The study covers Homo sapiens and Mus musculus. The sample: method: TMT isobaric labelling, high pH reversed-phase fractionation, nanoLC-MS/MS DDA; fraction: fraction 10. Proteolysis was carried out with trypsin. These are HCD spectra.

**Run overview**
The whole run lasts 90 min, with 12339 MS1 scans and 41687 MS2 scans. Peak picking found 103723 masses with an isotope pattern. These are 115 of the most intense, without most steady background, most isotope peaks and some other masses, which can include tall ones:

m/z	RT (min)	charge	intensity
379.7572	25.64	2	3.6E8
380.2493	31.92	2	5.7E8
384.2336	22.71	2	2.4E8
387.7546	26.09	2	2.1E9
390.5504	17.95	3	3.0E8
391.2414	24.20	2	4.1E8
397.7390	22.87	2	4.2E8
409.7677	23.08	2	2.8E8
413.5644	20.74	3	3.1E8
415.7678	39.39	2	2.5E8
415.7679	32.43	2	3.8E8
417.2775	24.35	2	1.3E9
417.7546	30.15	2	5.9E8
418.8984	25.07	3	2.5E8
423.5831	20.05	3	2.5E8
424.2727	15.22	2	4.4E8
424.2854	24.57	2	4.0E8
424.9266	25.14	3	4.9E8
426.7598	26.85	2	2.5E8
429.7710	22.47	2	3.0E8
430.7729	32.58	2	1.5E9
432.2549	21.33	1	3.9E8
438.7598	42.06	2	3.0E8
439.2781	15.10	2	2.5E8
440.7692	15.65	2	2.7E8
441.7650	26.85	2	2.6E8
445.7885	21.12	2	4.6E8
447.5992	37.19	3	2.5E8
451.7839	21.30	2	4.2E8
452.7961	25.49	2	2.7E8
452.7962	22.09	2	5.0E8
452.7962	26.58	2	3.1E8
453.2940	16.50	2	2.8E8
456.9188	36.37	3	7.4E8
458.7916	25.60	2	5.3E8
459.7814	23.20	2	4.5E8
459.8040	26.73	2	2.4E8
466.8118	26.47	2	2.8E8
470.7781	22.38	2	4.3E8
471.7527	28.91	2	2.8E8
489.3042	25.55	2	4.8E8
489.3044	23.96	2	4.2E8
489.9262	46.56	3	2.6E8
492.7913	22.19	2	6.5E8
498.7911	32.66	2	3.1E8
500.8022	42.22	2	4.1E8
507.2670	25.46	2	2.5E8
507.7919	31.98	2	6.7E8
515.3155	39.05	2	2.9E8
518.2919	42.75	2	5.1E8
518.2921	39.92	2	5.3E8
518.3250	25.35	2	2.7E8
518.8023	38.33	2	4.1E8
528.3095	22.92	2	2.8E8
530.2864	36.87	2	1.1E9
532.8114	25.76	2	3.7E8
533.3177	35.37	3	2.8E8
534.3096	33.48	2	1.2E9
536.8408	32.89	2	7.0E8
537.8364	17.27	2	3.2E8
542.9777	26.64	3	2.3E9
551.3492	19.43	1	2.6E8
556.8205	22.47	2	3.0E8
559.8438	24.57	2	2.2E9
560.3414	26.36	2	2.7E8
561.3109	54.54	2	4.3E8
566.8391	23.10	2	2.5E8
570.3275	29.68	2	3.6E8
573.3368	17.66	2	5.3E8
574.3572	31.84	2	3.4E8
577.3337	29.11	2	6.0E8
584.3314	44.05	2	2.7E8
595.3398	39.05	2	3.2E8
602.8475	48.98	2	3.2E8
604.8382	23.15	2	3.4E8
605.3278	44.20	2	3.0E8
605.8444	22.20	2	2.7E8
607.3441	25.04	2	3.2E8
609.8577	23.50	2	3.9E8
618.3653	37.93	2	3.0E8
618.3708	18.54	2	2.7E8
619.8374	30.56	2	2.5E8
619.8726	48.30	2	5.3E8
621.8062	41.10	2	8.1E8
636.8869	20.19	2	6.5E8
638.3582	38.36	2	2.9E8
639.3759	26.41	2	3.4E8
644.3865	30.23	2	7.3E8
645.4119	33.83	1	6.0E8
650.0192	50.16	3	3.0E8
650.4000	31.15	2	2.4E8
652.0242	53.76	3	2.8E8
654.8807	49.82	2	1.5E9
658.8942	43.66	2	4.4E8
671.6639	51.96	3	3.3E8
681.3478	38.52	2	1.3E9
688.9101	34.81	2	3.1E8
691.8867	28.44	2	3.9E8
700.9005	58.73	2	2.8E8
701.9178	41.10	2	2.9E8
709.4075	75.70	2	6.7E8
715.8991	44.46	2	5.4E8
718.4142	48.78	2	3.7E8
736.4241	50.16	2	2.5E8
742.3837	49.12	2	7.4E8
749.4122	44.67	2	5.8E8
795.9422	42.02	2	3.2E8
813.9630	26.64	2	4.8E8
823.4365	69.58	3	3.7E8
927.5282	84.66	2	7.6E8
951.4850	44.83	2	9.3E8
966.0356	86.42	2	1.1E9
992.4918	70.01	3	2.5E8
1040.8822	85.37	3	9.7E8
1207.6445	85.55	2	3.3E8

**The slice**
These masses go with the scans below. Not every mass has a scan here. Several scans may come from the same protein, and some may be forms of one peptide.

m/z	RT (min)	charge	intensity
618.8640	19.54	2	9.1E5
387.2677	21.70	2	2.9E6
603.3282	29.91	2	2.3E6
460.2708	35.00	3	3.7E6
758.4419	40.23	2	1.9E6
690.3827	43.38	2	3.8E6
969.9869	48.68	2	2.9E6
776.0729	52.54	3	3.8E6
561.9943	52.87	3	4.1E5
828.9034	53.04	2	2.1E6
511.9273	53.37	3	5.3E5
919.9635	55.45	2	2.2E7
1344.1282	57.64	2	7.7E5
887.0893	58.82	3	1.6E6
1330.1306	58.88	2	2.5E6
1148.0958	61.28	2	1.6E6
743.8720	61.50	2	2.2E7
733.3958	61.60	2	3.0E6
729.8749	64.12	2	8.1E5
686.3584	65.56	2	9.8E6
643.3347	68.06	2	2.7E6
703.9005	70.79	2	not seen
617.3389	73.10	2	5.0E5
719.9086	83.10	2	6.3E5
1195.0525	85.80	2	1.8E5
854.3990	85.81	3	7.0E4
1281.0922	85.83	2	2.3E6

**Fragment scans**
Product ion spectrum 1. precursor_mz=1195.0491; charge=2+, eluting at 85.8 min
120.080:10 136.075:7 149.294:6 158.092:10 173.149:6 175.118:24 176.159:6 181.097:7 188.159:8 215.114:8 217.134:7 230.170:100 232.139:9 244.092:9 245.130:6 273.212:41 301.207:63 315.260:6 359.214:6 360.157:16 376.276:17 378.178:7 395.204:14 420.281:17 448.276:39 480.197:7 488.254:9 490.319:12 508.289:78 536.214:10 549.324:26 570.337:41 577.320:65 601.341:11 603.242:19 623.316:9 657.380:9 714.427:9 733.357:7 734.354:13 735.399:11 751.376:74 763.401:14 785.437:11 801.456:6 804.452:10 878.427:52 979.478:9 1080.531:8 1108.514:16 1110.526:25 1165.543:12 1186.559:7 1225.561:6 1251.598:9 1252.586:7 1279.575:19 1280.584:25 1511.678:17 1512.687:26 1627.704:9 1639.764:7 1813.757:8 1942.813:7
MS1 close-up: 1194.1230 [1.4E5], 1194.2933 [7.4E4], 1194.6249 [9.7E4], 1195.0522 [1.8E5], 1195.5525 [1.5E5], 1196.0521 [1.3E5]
Best candidate: (tmt)-AFEWDTEGNPFDQDIYGR (99%)
Protein: Serpin H1 (Serpinh1, P19324)
Annotated peaks: 120.080 is imm F | 136.075 is imm Y | 158.092 is y1-NH3 | 175.118 is y1 | 215.114 is y2-NH3 | 217.134 is internal-PF-CO | 230.170 is tag ion | 232.139 is y2 | 244.092 is internal-DQ | 245.130 is internal-PF | 273.212 is a1 | 301.207 is b1 | 360.157 is internal-PFD | 378.178 is y3-NH3 | 395.204 is y3 | 420.281 is a2 | 448.276 is b2 | 508.289 is y4 | 549.324 is a3 | 577.320 is b3 | 603.242 is internal-PFDQD | 623.316 is y5 | 733.357 is y6-H2O | 734.354 is y6-NH3 | 735.399 is a4 | 751.376 is y6 | 763.401 is b4 | 878.427 is b5 | 979.478 is b6 | 1108.514 is b7 | 1110.526 is y9 | 1165.543 is b8 | 1279.575 is b9 | 1280.584 is b9 13C | 1511.678 is y13 | 1512.687 is y13 13C

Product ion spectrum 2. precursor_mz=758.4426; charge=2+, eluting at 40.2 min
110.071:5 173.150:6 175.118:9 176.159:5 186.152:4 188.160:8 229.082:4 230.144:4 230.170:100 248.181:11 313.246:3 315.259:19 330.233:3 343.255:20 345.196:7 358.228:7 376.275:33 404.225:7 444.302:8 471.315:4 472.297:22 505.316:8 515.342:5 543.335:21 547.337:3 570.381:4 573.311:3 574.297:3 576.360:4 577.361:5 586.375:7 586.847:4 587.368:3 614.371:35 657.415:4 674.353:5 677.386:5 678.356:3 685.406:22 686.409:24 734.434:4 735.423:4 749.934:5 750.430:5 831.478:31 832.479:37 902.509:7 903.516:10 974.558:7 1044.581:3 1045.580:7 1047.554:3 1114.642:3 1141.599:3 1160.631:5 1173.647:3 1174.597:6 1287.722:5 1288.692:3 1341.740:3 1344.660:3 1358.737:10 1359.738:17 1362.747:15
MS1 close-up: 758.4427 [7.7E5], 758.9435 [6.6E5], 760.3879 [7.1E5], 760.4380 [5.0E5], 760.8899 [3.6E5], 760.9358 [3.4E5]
Best candidate: (tmt)-LEAAAPGTAEK(tmt) (99%)
Protein: Serpin H1 (Serpinh1, P19324)
Annotated peaks: 230.170 is tag ion | 315.259 is a1 | 343.255 is b1 | 376.275 is y1 | 444.302 is a2 | 472.297 is b2 | 505.316 is y2 | 515.342 is a3 | 543.335 is b3 | 576.360 is y3 | 586.375 is a4 | 614.371 is b4 | 657.415 is a5 | 685.406 is b5 | 734.434 is y5 | 749.934 is parent-NH3++ | 750.430 is parent-NH3++ 13C | 831.478 is y6 | 902.509 is y7 | 1044.581 is y9 | 1173.647 is y10

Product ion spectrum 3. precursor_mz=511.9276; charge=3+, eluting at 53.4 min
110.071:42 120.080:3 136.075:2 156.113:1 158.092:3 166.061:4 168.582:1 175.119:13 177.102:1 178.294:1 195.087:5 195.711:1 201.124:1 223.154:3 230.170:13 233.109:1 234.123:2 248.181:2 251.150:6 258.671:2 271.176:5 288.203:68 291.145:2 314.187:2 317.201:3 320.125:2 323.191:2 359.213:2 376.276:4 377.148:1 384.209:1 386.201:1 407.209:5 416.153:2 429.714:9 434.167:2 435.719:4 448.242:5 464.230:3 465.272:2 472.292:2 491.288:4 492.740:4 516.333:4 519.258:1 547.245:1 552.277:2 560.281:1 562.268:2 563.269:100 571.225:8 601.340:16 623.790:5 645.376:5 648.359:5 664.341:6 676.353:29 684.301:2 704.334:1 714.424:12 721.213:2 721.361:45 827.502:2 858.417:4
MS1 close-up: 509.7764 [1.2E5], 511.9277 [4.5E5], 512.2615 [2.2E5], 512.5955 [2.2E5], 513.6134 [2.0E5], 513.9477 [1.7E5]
Best candidate: (tmt)-SMDIHGGGFDLR (99%)
Protein: Cysteine--tRNA ligase, cytoplasmic (Cars1, Q9ER72)
Annotated peaks: 110.071 is imm H | 120.080 is imm F | 158.092 is y1-NH3 | 175.119 is y1 | 195.087 is internal-HG | 223.154 is internal-IH-CO | 230.170 is tag ion | 251.150 is internal-IH | 271.176 is y2-NH3 | 288.203 is y2 | 317.201 is b1 | 320.125 is internal-GFD | 377.148 is internal-GGFD | 386.201 is y3-NH3 | 407.209 is b5++ | 429.714 is y8++ | 435.719 is b6++ | 448.242 is b2 | 464.230 is b7++ | 492.740 is b8++ | 563.269 is b3 | 623.790 is b10++ | 648.359 is a4 | 664.341 is y6 | 676.353 is b4 | 704.334 is y7-NH3 | 721.361 is y7 | 858.417 is y8

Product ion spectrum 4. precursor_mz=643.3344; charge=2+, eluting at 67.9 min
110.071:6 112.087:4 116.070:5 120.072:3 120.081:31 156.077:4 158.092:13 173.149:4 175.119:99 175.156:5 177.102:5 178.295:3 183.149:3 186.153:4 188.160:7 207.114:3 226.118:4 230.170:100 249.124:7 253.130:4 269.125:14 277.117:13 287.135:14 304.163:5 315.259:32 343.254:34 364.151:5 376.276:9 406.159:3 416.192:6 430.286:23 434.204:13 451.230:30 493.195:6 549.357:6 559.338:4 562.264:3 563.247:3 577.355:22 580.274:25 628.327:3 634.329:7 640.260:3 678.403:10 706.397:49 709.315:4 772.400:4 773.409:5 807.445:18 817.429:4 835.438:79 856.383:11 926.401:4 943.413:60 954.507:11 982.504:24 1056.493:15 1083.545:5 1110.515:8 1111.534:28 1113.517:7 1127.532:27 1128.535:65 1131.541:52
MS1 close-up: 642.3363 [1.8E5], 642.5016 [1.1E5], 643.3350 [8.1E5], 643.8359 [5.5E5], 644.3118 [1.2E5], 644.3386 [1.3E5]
Best candidate: (tmt)-ISFEEFER (99%)
Protein: General transcription factor IIIC, polypeptide 3 (Gtf3c3, Q3TMP1)
Annotated peaks: 112.087 is imm R-NH3 | 120.081 is imm F | 158.092 is y1-NH3 | 175.119 is y1 | 230.170 is tag ion | 249.124 is internal-FE-CO | 277.117 is internal-FE | 287.135 is y2-NH3 | 304.163 is y2 | 315.259 is a1 | 343.254 is b1 | 364.151 is internal-SFE | 406.159 is internal-FEE | 430.286 is b2 | 434.204 is y3-NH3 | 451.230 is y3 | 493.195 is internal-SFEE | 549.357 is a3 | 559.338 is b3-H2O | 562.264 is y4-H2O | 563.247 is y4-NH3 | 577.355 is b3 | 580.274 is y4 | 634.329 is parent-H2O++ | 678.403 is a4 | 706.397 is b4 | 709.315 is y5 | 807.445 is a5 | 817.429 is b5-H2O | 835.438 is b5 | 856.383 is y6 | 943.413 is y7 | 954.507 is a6 | 982.504 is b6

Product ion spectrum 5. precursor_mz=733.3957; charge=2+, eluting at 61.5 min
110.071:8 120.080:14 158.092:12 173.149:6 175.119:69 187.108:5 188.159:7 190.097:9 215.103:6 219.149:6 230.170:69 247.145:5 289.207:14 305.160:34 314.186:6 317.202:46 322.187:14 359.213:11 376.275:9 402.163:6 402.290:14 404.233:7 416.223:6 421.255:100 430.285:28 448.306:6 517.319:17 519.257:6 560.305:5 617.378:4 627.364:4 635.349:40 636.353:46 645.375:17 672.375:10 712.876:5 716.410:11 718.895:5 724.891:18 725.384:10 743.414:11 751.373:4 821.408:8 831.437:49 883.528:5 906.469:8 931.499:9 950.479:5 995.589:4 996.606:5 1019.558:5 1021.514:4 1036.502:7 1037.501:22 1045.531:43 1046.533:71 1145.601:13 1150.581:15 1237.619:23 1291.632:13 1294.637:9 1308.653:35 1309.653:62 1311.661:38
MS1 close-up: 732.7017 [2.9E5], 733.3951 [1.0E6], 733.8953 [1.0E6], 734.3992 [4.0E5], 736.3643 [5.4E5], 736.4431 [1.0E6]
Best candidate: (tmt)-SLSQADVDVFR (99%)
Protein: Cysteine--tRNA ligase, cytoplasmic (Cars1, Q9ER72)
Annotated peaks: 120.080 is imm F | 158.092 is y1-NH3 | 175.119 is y1 | 187.108 is internal-DV-CO | 215.103 is internal-DV | 219.149 is internal-VF-CO | 230.170 is tag ion | 247.145 is internal-VF | 289.207 is a1 | 305.160 is y2-NH3 | 317.202 is b1 | 322.187 is y2 | 402.163 is internal-SQAD | 402.290 is a2 | 404.233 is y3-NH3 | 421.255 is y3 | 430.285 is b2 | 517.319 is b3 | 519.257 is y4-NH3 | 617.378 is a4 | 627.364 is b4-H2O | 635.349 is y5 | 645.375 is b4 | 716.410 is b5 | 821.408 is y7 | 831.437 is b6 | 1036.502 is y9 | 1045.531 is b8

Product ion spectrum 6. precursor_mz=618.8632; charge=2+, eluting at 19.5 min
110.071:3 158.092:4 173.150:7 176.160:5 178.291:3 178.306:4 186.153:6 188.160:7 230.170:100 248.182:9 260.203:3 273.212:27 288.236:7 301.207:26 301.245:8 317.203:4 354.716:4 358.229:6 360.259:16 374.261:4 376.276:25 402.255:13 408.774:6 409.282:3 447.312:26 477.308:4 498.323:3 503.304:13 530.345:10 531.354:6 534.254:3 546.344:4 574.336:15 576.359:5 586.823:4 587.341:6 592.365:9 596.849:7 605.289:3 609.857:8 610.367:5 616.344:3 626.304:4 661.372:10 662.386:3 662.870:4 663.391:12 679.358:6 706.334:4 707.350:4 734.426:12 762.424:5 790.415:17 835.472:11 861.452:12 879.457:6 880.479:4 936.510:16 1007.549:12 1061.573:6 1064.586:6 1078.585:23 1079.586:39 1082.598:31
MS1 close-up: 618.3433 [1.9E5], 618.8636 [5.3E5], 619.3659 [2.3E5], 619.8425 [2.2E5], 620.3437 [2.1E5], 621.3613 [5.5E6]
Best candidate: (tmt)-ATTASQ(deam)AK(tmt) (99%)
Protein: Serpin H1 (Serpinh1, P19324)
Annotated peaks: 230.170 is tag ion | 273.212 is a1 | 301.207 is b1 | 374.261 is a2 | 376.276 is y1 | 402.255 is b2 | 447.312 is y2 | 503.304 is b3 | 546.344 is a4 | 574.336 is b4 | 576.359 is y3 | 609.857 is parent-H2O++ | 661.372 is b5 | 663.391 is y4 | 734.426 is y5 | 762.424 is a6 | 790.415 is b6 | 835.472 is y6 | 861.452 is b7

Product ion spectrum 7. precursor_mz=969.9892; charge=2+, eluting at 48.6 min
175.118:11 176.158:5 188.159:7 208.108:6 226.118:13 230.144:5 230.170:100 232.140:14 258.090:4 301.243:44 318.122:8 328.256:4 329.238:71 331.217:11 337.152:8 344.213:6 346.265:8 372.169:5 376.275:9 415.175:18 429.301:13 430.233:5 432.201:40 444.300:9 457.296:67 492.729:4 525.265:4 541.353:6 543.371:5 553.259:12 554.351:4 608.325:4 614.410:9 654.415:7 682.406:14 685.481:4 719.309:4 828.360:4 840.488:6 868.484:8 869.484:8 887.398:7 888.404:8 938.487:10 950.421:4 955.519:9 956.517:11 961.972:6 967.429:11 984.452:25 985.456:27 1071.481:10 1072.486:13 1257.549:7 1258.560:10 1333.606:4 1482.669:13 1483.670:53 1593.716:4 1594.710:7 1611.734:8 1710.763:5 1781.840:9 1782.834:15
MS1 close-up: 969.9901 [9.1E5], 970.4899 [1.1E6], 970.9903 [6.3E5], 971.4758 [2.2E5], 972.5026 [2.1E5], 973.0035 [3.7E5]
Best candidate: (tmt)-VQPQWSPPAGTEPC(cam)R (99%)
Protein: Cysteine--tRNA ligase, cytoplasmic (Cars1, Q9ER72)
Annotated peaks: 175.118 is y1 | 226.118 is internal-QP | 230.170 is tag ion | 258.090 is internal-PC(cam) | 301.243 is a1 | 318.122 is y2-NH3 | 329.238 is b1 | 415.175 is y3-NH3 | 429.301 is a2 | 432.201 is y3 | 457.296 is b2 | 492.729 is y9++ | 553.259 is internal-PPAGTE | 554.351 is b3 | 654.415 is a4 | 682.406 is b4 | 719.309 is y6 | 840.488 is a5 | 868.484 is b5 | 869.484 is b5 13C | 887.398 is y8 | 888.404 is y8 13C | 938.487 is b6-NH3 | 955.519 is b6 | 967.429 is y9-NH3 | 984.452 is y9 | 985.456 is y9 13C | 1071.481 is y10 | 1257.549 is y11 | 1258.560 is y11 13C | 1482.669 is y13 | 1593.716 is y14-NH3 | 1594.710 is y14-NH3 13C

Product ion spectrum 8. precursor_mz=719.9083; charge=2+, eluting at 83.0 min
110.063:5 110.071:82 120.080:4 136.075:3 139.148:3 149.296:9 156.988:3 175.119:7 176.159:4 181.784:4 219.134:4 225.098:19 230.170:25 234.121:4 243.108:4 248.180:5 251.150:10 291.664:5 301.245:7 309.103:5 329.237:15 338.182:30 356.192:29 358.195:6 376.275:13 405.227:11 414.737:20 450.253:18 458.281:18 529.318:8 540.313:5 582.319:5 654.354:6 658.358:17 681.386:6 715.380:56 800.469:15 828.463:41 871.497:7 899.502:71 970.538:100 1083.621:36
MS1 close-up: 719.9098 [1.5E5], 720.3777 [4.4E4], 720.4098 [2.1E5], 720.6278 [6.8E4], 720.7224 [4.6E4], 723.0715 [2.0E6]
Best candidate: (tmt)-VEAEGLAALHSL (99%)
Protein: MMS19 nucleotide excision repair protein homolog (Mms19, Q9D071)
Annotated peaks: 110.071 is imm H | 219.134 is y2 | 225.098 is internal-HS | 230.170 is tag ion | 251.150 is internal-LH | 301.245 is a1 | 329.237 is b1 | 338.182 is y3-H2O | 356.192 is y3 | 458.281 is b2 | 529.318 is b3 | 540.313 is y5 | 654.354 is b11++ | 658.358 is b4 | 715.380 is b5 | 800.469 is a6 | 828.463 is b6 | 899.502 is b7 | 970.538 is b8 | 1083.621 is b9

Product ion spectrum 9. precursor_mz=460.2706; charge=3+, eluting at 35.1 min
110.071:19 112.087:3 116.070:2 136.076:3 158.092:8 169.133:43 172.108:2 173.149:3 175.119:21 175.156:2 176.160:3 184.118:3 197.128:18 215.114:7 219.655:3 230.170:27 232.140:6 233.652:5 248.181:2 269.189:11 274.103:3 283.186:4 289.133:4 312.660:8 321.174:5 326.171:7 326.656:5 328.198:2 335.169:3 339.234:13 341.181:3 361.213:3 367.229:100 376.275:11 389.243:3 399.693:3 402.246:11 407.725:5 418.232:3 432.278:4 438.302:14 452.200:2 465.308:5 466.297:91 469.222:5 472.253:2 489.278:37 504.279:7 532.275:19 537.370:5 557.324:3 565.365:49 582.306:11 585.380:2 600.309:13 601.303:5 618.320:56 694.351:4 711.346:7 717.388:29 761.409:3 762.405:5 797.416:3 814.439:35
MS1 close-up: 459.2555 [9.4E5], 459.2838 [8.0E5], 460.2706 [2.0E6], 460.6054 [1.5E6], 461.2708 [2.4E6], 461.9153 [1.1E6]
Best candidate: (tmt)-HVVPVESGLGR (99%)
Protein: Apoptotic protease-activating factor 1 (Apaf1, O88879)
Annotated peaks: 110.071 is imm H | 112.087 is imm R-NH3 | 158.092 is y1-NH3 | 169.133 is internal-VP-CO | 175.119 is y1 | 184.118 is b1++ | 197.128 is internal-VP | 215.114 is y2-NH3 | 230.170 is tag ion | 232.140 is y2 | 233.652 is b2++ | 274.103 is internal-ESG | 283.186 is b3++ | 326.171 is internal-PVE | 328.198 is y3-NH3 | 339.234 is a1 | 367.229 is b1 | 402.246 is y4 | 407.725 is y8++ | 438.302 is a2 | 466.297 is b2 | 472.253 is y5-NH3 | 489.278 is y5 | 537.370 is a3 | 565.365 is b3 | 600.309 is y6-H2O | 618.320 is y6 | 717.388 is y7 | 797.416 is y8-NH3 | 814.439 is y8

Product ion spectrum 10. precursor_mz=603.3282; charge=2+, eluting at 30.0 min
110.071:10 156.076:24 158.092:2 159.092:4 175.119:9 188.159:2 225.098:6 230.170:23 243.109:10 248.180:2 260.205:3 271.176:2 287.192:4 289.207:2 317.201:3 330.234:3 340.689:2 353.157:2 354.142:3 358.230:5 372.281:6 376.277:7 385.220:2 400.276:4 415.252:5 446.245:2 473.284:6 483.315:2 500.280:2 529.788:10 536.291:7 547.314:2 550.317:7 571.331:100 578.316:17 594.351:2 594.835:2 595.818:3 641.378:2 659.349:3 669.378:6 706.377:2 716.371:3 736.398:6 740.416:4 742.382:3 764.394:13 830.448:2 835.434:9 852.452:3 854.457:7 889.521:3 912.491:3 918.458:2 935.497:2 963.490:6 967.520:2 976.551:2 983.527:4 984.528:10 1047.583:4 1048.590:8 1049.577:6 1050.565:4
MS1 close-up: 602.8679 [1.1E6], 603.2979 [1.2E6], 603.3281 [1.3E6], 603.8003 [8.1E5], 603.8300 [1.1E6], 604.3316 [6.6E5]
Best candidate: (tmt)-GLM(ox)GEANIR (90%)
Protein: General transcription factor IIIC, polypeptide 3 (Gtf3c3, Q3TMP1)
Annotated peaks: 158.092 is y1-NH3 | 175.119 is y1 | 230.170 is tag ion | 271.176 is y2-NH3 | 287.192 is b1 | 372.281 is a2 | 385.220 is y3-NH3 | 400.276 is b2 | 473.284 is y4 | 483.315 is b3-CH4SO | 547.314 is b3 | 571.331 is parent-CH4SO++ | 659.349 is y6 | 669.378 is b5-CH4SO | 740.416 is b6-CH4SO | 742.382 is y7-CH4SO | 854.457 is b7-CH4SO | 918.458 is b7

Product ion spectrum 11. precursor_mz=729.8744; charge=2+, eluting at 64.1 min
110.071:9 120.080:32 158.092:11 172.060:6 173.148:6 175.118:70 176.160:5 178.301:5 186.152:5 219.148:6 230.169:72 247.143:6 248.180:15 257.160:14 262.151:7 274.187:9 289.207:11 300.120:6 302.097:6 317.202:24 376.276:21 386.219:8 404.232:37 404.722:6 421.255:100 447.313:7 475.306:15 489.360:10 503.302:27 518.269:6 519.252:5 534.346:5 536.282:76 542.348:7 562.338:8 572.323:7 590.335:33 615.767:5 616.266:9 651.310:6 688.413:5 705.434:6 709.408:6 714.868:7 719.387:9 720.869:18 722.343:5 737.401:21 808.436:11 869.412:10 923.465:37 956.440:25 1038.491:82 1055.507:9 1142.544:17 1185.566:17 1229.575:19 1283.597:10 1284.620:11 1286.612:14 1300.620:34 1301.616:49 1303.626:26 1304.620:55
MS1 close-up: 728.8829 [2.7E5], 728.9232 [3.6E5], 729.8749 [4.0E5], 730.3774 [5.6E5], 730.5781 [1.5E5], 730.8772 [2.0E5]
Best candidate: (tmt)-SSVSFADDFVR (99%)
Protein: Serpin H1 (Serpinh1, P19324)
Annotated peaks: 120.080 is imm F | 158.092 is y1-NH3 | 175.118 is y1 | 219.148 is internal-FV-CO | 230.169 is tag ion | 247.143 is internal-FV | 257.160 is y2-NH3 | 274.187 is y2 | 289.207 is a1 | 302.097 is internal-ADD | 317.202 is b1 | 386.219 is b2-H2O | 404.232 is b2 | 421.255 is y3 | 475.306 is a3 | 503.302 is b3 | 518.269 is y4-H2O | 519.252 is y4-NH3 | 536.282 is y4 | 562.338 is a4 | 572.323 is b4-H2O | 590.335 is b4 | 651.310 is y5 | 709.408 is a5 | 719.387 is b5-H2O | 720.869 is parent-H2O++ | 722.343 is y6 | 737.401 is b5 | 808.436 is b6 | 869.412 is y7 | 923.465 is b7 | 956.440 is y8 | 1038.491 is b8 | 1055.507 is y9 | 1142.544 is y10 | 1185.566 is b9 | 1284.620 is b10

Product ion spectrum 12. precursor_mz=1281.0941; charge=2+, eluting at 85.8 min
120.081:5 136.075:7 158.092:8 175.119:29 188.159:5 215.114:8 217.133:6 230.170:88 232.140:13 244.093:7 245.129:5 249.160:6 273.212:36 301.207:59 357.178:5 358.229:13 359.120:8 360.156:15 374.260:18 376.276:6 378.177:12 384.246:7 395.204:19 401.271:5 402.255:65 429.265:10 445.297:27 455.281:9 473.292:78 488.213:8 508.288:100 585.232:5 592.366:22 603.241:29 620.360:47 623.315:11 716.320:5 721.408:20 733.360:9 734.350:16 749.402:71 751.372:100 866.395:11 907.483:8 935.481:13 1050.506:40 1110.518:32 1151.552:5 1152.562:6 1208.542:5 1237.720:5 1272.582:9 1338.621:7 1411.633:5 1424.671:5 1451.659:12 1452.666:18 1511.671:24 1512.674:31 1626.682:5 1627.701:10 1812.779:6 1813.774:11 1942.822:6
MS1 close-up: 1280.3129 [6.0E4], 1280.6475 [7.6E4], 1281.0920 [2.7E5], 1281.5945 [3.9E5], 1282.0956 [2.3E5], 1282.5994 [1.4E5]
Against scan 1, the neutral mass is about 172.09 Da heavier. The two peak together, so the shorter may have broken off the longer in the ion source. Recurring here: that scan's y1, y2, y3, y4, y5, y6, y9 and y13. Shifted by that mass: that scan's b2 to 620.360 (b4 here), b3 to 749.402 (b5 here), b4 to 935.481 (b6 here), b5 to 1050.506 (b7 here), b6 to 1151.552 (b8 here).
Best candidate: (tmt)-ATAFEWDTEGNPFDQDIYGR (99%)
Protein: Serpin H1 (Serpinh1, P19324)
Annotated peaks: 120.081 is imm F | 136.075 is imm Y | 158.092 is y1-NH3 | 175.119 is y1 | 215.114 is y2-NH3 | 217.133 is internal-PF-CO | 230.170 is tag ion | 232.140 is y2 | 244.093 is internal-DQ | 245.129 is internal-PF | 273.212 is a1 | 301.207 is b1 | 357.178 is internal-QDI | 359.120 is internal-DQD | 360.156 is internal-PFD | 374.260 is a2 | 378.177 is y3-NH3 | 384.246 is b2-H2O | 395.204 is y3 | 402.255 is b2 | 445.297 is a3 | 455.281 is b3-H2O | 473.292 is b3 | 488.213 is internal-PFDQ | 508.288 is y4 | 592.366 is a4 | 603.241 is internal-PFDQD | 620.360 is b4 | 623.315 is y5 | 716.320 is internal-PFDQDI | 721.408 is a5 | 733.360 is y6-H2O | 734.350 is y6-NH3 | 749.402 is b5 | 751.372 is y6 | 866.395 is y7 | 907.483 is a6 | 935.481 is b6 | 1050.506 is b7 | 1110.518 is y9 | 1151.552 is b8 | 1152.562 is b8 13C | 1272.582 is parent-NH3++ | 1451.659 is b11 | 1452.666 is b11 13C | 1511.671 is y13 | 1512.674 is y13 13C | 1812.779 is y15 | 1813.774 is y15 13C

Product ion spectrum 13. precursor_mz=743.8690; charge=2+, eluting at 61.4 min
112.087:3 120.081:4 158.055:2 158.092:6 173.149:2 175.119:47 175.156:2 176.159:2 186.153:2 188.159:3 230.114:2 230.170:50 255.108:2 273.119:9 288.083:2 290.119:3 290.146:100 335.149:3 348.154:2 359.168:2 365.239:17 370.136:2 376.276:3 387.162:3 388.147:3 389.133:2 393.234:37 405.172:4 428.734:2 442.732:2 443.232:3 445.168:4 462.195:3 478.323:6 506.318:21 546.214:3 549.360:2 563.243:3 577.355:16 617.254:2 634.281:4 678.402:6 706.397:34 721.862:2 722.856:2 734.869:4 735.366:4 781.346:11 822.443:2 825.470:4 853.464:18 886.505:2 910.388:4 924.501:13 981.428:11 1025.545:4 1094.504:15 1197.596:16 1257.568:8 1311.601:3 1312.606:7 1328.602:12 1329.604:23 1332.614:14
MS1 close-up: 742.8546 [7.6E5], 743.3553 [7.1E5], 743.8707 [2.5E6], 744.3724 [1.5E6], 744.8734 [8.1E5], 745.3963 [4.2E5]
Best candidate: (tmt)-YLAEFATGN(deam)DR (99%)
Protein: 14-3-3 protein epsilon (Ywhae, P62259)
Annotated peaks: 112.087 is imm R-NH3 | 120.081 is imm F | 158.092 is y1-NH3 | 175.119 is y1 | 230.114 is internal-ATG | 230.170 is tag ion | 273.119 is y2-NH3 | 288.083 is internal-GN(deam)D | 290.146 is y2 | 348.154 is internal-AEF | 365.239 is a1 | 387.162 is y3-H2O | 388.147 is y3-NH3 | 389.133 is internal-TGN(deam)D | 393.234 is b1 | 405.172 is y3 | 445.168 is y4-NH3 | 462.195 is y4 | 478.323 is a2 | 506.318 is b2 | 546.214 is y5-NH3 | 549.360 is a3 | 563.243 is y5 | 577.355 is b3 | 617.254 is y6-NH3 | 634.281 is y6 | 678.402 is a4 | 706.397 is b4 | 734.869 is parent-H2O++ | 735.366 is parent-H2O++ 13C | 781.346 is y7 | 825.470 is a5 | 853.464 is b5 | 910.388 is y8 | 924.501 is b6 | 981.428 is y9 | 1025.545 is b7 | 1094.504 is y10 | 1197.596 is b9

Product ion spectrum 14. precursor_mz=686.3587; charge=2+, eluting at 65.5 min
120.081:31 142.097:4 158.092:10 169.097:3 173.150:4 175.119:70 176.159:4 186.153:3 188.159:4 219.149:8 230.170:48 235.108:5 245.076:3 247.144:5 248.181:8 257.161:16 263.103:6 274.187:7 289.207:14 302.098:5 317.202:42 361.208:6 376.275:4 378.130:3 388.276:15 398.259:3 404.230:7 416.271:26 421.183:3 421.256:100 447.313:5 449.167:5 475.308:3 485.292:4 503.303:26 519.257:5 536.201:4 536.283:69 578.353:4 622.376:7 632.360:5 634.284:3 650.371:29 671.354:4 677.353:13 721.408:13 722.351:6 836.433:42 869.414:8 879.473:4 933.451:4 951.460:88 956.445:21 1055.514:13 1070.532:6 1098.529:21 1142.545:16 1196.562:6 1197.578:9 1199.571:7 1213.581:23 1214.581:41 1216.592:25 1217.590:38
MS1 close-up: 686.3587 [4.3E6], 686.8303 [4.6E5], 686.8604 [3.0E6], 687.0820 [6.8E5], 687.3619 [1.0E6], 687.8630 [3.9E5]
Against scan 11, the neutral mass is about 87.03 Da lighter. The peaks in common include that scan's y1, y2, y3, y4, y6, y7, y8 and y9. Shifted by that mass: scan 11's b3 to 416.271 (b2 here), b4 to 503.303 (b3 here), b5 to 650.371 (b4 here), b6 to 721.408 (b5 here), b7 to 836.433 (b6 here).
Best candidate: (tmt)-SVSFADDFVR (99%)
Protein: Serpin H1 (Serpinh1, P19324)
Annotated peaks: 120.081 is imm F | 158.092 is y1-NH3 | 175.119 is y1 | 219.149 is internal-FV-CO | 230.170 is tag ion | 235.108 is internal-SF | 247.144 is internal-FV | 257.161 is y2-NH3 | 263.103 is internal-DF | 274.187 is y2 | 289.207 is a1 | 302.098 is internal-ADD | 317.202 is b1 | 378.130 is internal-DDF | 388.276 is a2 | 398.259 is b2-H2O | 404.230 is y3-NH3 | 416.271 is b2 | 421.256 is y3 | 449.167 is internal-FADD | 475.308 is a3 | 485.292 is b3-H2O | 503.303 is b3 | 519.257 is y4-NH3 | 536.283 is y4 | 622.376 is a4 | 632.360 is b4-H2O | 634.284 is y5-NH3 | 650.371 is b4 | 677.353 is parent-H2O++ | 721.408 is b5 | 722.351 is y6 | 836.433 is b6 | 869.414 is y7 | 933.451 is b7-H2O | 951.460 is b7 | 956.445 is y8 | 1055.514 is y9 | 1070.532 is a8 | 1098.529 is b8

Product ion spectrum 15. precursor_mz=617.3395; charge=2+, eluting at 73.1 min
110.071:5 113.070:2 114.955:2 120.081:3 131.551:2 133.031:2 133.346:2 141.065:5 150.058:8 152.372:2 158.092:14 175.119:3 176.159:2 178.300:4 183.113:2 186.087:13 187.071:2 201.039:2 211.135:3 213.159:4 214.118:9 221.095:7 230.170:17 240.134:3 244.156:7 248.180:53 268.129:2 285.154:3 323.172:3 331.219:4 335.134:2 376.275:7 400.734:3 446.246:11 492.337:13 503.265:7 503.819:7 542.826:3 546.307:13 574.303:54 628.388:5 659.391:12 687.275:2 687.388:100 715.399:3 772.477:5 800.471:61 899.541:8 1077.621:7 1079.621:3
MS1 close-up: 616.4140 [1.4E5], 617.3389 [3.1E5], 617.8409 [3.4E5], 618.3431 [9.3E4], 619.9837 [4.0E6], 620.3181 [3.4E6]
Best candidate: (tmt)-TDGALLVNAM (99%)
Protein: Serpin H1 (Serpinh1, P19324)
Annotated peaks: 150.058 is y1 | 158.092 is internal-NA-CO | 186.087 is internal-NA | 213.159 is internal-LV | 214.118 is internal-VN | 221.095 is y2 | 230.170 is tag ion | 285.154 is internal-VNA | 331.219 is b1 | 335.134 is y3 | 446.246 is b2 | 503.265 is b3 | 546.307 is a4 | 574.303 is b4 | 659.391 is a5 | 687.388 is b5 | 772.477 is a6 | 800.471 is b6 | 899.541 is b7

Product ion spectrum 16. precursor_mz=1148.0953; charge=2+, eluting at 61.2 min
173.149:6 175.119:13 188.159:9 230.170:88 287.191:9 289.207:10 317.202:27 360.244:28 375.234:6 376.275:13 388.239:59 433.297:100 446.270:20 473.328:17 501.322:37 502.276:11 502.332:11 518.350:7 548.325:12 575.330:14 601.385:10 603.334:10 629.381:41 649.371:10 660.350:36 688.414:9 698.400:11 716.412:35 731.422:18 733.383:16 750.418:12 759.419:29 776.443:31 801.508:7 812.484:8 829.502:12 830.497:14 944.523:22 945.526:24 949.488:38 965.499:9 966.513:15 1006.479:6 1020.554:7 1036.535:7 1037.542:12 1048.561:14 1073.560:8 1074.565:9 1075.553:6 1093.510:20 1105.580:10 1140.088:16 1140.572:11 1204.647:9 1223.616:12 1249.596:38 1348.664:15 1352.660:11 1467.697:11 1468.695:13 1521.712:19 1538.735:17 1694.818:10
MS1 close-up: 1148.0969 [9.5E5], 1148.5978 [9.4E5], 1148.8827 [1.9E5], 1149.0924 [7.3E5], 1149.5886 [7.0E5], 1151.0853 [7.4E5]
Best candidate: (tmt)-SALQSIN(deam)EWASQTTDGK(tmt) (98%)
Protein: Serpin H1 (Serpinh1, P19324)
Annotated peaks: 230.170 is tag ion | 289.207 is a1 | 317.202 is b1 | 360.244 is a2 | 376.275 is y1 | 388.239 is b2 | 433.297 is y2 | 473.328 is a3 | 501.322 is b3 | 548.325 is y3 | 601.385 is a4 | 629.381 is b4 | 649.371 is y4 | 688.414 is a5 | 698.400 is b5-H2O | 716.412 is b5 | 750.418 is y5 | 829.502 is b6 | 944.523 is b7 | 945.526 is b7 13C | 965.499 is y7 | 1073.560 is b8 | 1074.565 is b8 13C

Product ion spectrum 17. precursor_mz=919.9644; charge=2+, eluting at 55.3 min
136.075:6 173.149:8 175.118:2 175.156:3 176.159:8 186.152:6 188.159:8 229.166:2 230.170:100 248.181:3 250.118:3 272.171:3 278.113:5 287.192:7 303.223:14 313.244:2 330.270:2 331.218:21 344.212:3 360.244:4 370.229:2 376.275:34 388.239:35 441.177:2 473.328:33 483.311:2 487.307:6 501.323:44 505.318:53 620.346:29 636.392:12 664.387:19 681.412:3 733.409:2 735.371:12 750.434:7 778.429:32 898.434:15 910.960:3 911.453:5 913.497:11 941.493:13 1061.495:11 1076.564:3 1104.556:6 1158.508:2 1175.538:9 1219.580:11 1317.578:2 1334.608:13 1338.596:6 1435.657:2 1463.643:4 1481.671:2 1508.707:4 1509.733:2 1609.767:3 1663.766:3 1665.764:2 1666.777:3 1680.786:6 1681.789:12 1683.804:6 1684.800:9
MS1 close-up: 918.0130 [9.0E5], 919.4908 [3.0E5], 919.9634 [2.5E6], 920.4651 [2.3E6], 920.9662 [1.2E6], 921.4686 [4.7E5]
Best candidate: (tmt)-TGLYNYYDDEK(tmt) (99%)
Protein: Serpin H1 (Serpinh1, P19324)
Annotated peaks: 136.075 is imm Y | 230.170 is tag ion | 250.118 is internal-YN-CO | 278.113 is internal-YN | 303.223 is a1 | 331.218 is b1 | 360.244 is a2 | 370.229 is b2-H2O | 376.275 is y1 | 388.239 is b2 | 441.177 is internal-YNY | 473.328 is a3 | 483.311 is b3-H2O | 487.307 is y2-H2O | 501.323 is b3 | 505.318 is y2 | 620.346 is y3 | 636.392 is a4 | 664.387 is b4 | 735.371 is y4 | 750.434 is a5 | 778.429 is b5 | 898.434 is y5 | 910.960 is parent-H2O++ | 911.453 is parent-NH3++ | 913.497 is a6 | 941.493 is b6 | 1061.495 is y6 | 1076.564 is a7 | 1104.556 is b7 | 1158.508 is y7-NH3 | 1175.538 is y7 | 1219.580 is b8 | 1317.578 is b9-NH3 | 1334.608 is b9 | 1338.596 is y8 | 1435.657 is a10 | 1463.643 is b10 | 1508.707 is y10

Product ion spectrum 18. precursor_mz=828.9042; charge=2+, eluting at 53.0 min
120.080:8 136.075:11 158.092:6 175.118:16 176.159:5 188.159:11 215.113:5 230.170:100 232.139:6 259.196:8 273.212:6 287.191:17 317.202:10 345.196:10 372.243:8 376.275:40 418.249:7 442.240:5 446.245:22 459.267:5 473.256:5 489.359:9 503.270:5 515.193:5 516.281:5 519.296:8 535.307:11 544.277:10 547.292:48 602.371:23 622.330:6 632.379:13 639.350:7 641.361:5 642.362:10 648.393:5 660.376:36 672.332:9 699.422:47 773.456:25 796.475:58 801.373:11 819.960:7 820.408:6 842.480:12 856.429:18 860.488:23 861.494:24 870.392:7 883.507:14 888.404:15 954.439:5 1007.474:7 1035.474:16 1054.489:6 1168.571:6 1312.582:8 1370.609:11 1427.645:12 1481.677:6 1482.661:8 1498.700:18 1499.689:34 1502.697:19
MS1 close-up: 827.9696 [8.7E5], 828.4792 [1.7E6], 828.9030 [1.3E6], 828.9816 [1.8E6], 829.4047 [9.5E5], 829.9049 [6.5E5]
Best candidate: (tmt)-GPC(cam)QESFYNLGR (99%)
Protein: General transcription factor IIIC, polypeptide 3 (Gtf3c3, Q3TMP1)
Annotated peaks: 120.080 is imm F | 136.075 is imm Y | 158.092 is y1-NH3 | 175.118 is y1 | 215.113 is y2-NH3 | 230.170 is tag ion | 232.139 is y2 | 259.196 is a1 | 287.191 is b1 | 442.240 is y4-NH3 | 459.267 is y4 | 515.193 is internal-PC(cam)QE | 516.281 is a3 | 544.277 is b3 | 622.330 is y5 | 672.332 is b4 | 801.373 is b5 | 856.429 is y7 | 870.392 is b6-H2O | 888.404 is b6 | 1007.474 is a7 | 1035.474 is b7 | 1312.582 is b9 | 1370.609 is y11
Probable co-eluting peptide: (tmt)-SETILSPPPEK(tmt), charge 2, m/z 828.48; its peaks: 376.275 is y1 | 446.245 is b2 | 547.292 is b3 | 602.371 is y3 | 660.376 is b4 | 699.422 is y4 | 773.456 is b5 | 796.475 is y5 | 860.488 is b6 | 883.507 is y6

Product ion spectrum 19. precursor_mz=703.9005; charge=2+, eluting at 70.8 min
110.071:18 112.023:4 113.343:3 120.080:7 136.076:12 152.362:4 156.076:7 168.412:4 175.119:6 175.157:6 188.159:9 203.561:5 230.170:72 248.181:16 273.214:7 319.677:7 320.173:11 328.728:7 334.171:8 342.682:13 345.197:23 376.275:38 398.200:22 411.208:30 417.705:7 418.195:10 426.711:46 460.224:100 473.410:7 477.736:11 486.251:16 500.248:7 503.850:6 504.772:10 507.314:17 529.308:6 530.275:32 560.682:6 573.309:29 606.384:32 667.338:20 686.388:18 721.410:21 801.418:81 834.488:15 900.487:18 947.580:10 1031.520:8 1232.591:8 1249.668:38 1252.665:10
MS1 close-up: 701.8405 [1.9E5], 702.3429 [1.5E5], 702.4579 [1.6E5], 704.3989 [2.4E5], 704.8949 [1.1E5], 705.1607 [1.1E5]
Best candidate: unidentified

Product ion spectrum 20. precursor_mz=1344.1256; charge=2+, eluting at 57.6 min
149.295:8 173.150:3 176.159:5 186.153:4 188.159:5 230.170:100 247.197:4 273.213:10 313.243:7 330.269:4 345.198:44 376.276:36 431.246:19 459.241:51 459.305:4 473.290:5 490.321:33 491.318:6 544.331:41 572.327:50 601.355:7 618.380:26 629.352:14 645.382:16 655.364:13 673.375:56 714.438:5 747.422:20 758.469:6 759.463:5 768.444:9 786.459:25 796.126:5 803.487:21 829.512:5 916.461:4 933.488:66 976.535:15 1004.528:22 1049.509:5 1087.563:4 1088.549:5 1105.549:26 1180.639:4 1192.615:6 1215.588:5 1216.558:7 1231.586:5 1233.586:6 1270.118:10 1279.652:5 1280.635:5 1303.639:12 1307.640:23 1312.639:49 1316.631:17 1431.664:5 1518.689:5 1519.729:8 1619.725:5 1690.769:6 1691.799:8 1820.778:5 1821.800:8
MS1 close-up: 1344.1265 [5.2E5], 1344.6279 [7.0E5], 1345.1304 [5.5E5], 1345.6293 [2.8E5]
Best candidate: (tmt)-DNLTLW(diox)TSDM(ox)QGDGEEQNK(tmt) (90%)
Protein: 14-3-3 protein epsilon (Ywhae, P62259)
Annotated peaks: 230.170 is tag ion | 345.198 is b1 | 376.276 is y1 | 431.246 is a2 | 459.241 is b2 | 473.290 is y2-NH3 | 490.321 is y2 | 544.331 is a3 | 572.327 is b3 | 601.355 is y3-NH3 | 618.380 is y3 | 645.382 is a4 | 655.364 is b4-H2O | 673.375 is b4 | 747.422 is y4 | 758.469 is a5 | 768.444 is b5-H2O | 786.459 is b5 | 916.461 is y6-NH3 | 933.488 is y6 | 976.535 is a6 | 1004.528 is b6 | 1087.563 is b7-H2O | 1088.549 is b7-NH3 | 1105.549 is y8 | 1192.615 is b8 | 1215.588 is y9-H2O | 1216.558 is y9-NH3 | 1233.586 is y9 | 1307.640 is b9 | 1316.631 is y10-CH4SO | 1431.664 is y11-CH4SO | 1518.689 is y12-CH4SO

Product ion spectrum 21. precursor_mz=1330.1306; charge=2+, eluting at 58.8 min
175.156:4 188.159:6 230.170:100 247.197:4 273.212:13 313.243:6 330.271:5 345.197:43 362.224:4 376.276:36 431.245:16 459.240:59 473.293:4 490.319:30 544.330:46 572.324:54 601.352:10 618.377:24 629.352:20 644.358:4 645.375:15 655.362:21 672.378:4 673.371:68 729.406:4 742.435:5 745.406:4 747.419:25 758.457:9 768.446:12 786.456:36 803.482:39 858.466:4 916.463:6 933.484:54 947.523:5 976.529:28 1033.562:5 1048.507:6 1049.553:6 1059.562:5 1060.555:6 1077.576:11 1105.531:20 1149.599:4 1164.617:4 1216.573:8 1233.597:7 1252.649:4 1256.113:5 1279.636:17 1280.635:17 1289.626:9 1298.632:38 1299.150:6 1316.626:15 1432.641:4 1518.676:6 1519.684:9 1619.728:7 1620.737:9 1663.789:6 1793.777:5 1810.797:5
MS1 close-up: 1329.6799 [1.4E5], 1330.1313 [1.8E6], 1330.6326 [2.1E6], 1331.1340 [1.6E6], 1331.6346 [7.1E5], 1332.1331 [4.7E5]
Compared with scan 20, the neutral mass is about 27.99 Da lighter. The peaks in common include scan 20's b5, y1, y2, y3, y4, y6, y8 and y9. Shifted by that mass: that scan's b6 to 976.529, b8 to 1164.617, b9 to 1279.636.
Best candidate: (tmt)-DNLTLW(kyn)TSDM(ox)QGDGEEQNK(tmt) (90%)
Protein: 14-3-3 protein epsilon (Ywhae, P62259)
Annotated peaks: 230.170 is tag ion | 345.197 is b1 | 376.276 is y1 | 431.245 is a2 | 459.240 is b2 | 473.293 is y2-NH3 | 490.319 is y2 | 544.330 is a3 | 572.324 is b3 | 601.352 is y3-NH3 | 618.377 is y3 | 645.375 is a4 | 655.362 is b4-H2O | 673.371 is b4 | 729.406 is y4-H2O | 747.419 is y4 | 758.457 is a5 | 768.446 is b5-H2O | 786.456 is b5 | 916.463 is y6-NH3 | 933.484 is y6 | 976.529 is b6 | 1048.507 is y7 | 1059.562 is b7-H2O | 1060.555 is b7-NH3 | 1077.576 is b7 | 1105.531 is y8 | 1164.617 is b8 | 1216.573 is y9-NH3 | 1233.597 is y9 | 1279.636 is b9 | 1280.635 is b9 13C | 1316.626 is y10-CH4SO | 1518.676 is y12-CH4SO | 1519.684 is y12-CH4SO 13C | 1619.728 is y13-CH4SO | 1620.737 is y13-CH4SO 13C

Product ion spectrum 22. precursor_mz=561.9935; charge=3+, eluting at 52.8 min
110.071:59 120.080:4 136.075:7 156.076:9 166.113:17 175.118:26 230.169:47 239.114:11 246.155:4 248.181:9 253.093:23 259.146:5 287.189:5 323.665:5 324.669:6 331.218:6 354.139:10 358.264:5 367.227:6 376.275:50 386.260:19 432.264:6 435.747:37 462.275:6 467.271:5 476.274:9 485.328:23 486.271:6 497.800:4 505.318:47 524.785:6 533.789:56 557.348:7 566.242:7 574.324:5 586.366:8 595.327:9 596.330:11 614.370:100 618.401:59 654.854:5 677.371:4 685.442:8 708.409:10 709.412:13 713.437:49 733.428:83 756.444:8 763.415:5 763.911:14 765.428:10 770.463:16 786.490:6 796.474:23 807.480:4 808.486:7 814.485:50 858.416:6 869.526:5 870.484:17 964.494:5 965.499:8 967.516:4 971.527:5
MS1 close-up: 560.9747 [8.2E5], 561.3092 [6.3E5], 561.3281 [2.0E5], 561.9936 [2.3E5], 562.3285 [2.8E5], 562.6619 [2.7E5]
Best candidate: (tmt)-GVVEVTHDLQ(deam)K(tmt) (99%)
Protein: Serpin H1 (Serpinh1, P19324)
Annotated peaks: 110.071 is imm H | 230.169 is tag ion | 239.114 is internal-TH | 253.093 is internal-HD | 287.189 is b1 | 354.139 is internal-THD | 358.264 is a2 | 376.275 is y1 | 386.260 is b2 | 435.747 is y5++ | 467.271 is b7-H2O++ | 476.274 is b7++ | 485.328 is b3 | 486.271 is y6++ | 505.318 is y2 | 524.785 is b8-H2O++ | 533.789 is b8++ | 614.370 is b4 | 618.401 is y3 | 654.854 is b10++ | 685.442 is a5 | 713.437 is b5 | 733.428 is y4 | 786.490 is a6 | 796.474 is b6-H2O | 814.485 is b6 | 870.484 is y5 | 971.527 is y6

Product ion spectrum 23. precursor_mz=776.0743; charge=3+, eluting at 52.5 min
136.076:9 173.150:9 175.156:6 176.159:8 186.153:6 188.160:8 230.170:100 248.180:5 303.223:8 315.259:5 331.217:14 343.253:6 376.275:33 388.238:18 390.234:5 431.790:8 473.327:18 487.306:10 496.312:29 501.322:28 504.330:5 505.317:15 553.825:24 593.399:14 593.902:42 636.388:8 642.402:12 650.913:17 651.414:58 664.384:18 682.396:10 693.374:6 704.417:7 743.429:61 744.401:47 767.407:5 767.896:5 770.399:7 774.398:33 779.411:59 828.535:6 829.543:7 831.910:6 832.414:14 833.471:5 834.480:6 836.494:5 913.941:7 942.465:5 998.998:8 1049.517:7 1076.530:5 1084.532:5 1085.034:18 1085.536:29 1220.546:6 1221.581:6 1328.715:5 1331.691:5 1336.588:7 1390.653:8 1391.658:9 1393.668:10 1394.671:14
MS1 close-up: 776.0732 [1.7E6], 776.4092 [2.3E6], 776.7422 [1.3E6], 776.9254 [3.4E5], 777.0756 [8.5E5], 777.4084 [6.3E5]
Against scan 17, this peptide measures about 487.29 Da heavier. Shared peaks include scan 17's b1, b2, b3, b4, y1 and y2.
Best candidate: (tmt)-TGLYN(deam)YYDDEK(tmt)EK(tmt) (99%)
Protein: Serpin H1 (Serpinh1, P19324)
Annotated peaks: 136.076 is imm Y | 230.170 is tag ion | 303.223 is a1 | 331.217 is b1 | 376.275 is y1 | 388.238 is b2 | 431.790 is y3++ | 473.327 is a3 | 487.306 is y2-H2O | 496.312 is y4++ | 501.322 is b3 | 505.317 is y2 | 553.825 is y5++ | 636.388 is a4 | 664.384 is b4 | 770.399 is parent-NH3+++ | 774.398 is y8++ | 779.411 is b5 | 831.910 is y9++ | 942.465 is b6

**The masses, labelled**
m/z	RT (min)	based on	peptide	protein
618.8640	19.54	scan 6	(tmt)-ATTASQ(deam)AK(tmt)	Serpinh1
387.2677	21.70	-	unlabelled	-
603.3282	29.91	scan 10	(tmt)-GLM(ox)GEANIR	Gtf3c3
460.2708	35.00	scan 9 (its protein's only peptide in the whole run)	(tmt)-HVVPVESGLGR	Apaf1 (rests on one peptide)
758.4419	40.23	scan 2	(tmt)-LEAAAPGTAEK(tmt)	Serpinh1
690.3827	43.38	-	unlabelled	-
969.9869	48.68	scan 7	(tmt)-VQPQWSPPAGTEPC(cam)R	Cars1
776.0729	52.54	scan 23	(tmt)-TGLYN(deam)YYDDEK(tmt)EK(tmt)	Serpinh1
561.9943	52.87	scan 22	(tmt)-GVVEVTHDLQ(deam)K(tmt)	Serpinh1
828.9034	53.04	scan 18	(tmt)-GPC(cam)QESFYNLGR	Gtf3c3
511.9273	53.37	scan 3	(tmt)-SMDIHGGGFDLR	Cars1
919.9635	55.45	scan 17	(tmt)-TGLYNYYDDEK(tmt)	Serpinh1
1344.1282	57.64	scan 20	(tmt)-DNLTLW(diox)TSDM(ox)QGDGEEQNK(tmt)	Ywhae
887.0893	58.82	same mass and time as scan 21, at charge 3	(tmt)-DNLTLW(kyn)TSDM(ox)QGDGEEQNK(tmt)	Ywhae
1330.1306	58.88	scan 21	(tmt)-DNLTLW(kyn)TSDM(ox)QGDGEEQNK(tmt)	Ywhae
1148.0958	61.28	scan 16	(tmt)-SALQSIN(deam)EWASQTTDGK(tmt)	Serpinh1
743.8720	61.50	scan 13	(tmt)-YLAEFATGN(deam)DR	Ywhae
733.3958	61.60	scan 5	(tmt)-SLSQADVDVFR	Cars1
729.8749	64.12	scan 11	(tmt)-SSVSFADDFVR	Serpinh1
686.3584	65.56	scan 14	(tmt)-SVSFADDFVR	Serpinh1
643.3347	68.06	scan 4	(tmt)-ISFEEFER	Gtf3c3
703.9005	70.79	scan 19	unlabelled	-
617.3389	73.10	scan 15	(tmt)-TDGALLVNAM	Serpinh1
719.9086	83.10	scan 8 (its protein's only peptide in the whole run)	(tmt)-VEAEGLAALHSL	Mms19 (rests on one peptide)
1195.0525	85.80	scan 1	(tmt)-AFEWDTEGNPFDQDIYGR	Serpinh1
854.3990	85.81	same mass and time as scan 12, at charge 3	(tmt)-ATAFEWDTEGNPFDQDIYGR	Serpinh1
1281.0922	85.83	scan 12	(tmt)-ATAFEWDTEGNPFDQDIYGR	Serpinh1

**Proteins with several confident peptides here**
- Scans 1, 2, 6, 11, 12, 14, 15, 16, 17, 22 and 23: 11 peptides of Serpin H1 (Serpinh1, P19324). These scans cover residues 24-34, 86-93, 137-147, 167-183, 194-203, 239-251, 308-318 and 353-372 of its 417 residues.
- Scans 3, 5 and 7: 3 peptides of Cysteine--tRNA ligase, cytoplasmic (Cars1, Q9ER72). These scans cover residues 42-52, 97-111 and 442-453 of its 831 residues.
- Scans 4, 10 and 18: 3 peptides of General transcription factor IIIC, polypeptide 3 (Gtf3c3, Q3TMP1). These scans cover residues 16-23, 147-155 and 804-815 of its 882 residues.
- Scans 13, 20 and 21: 2 peptides of 14-3-3 protein epsilon (Ywhae, P62259). These scans cover residues 131-141 and 226-244 of its 255 residues.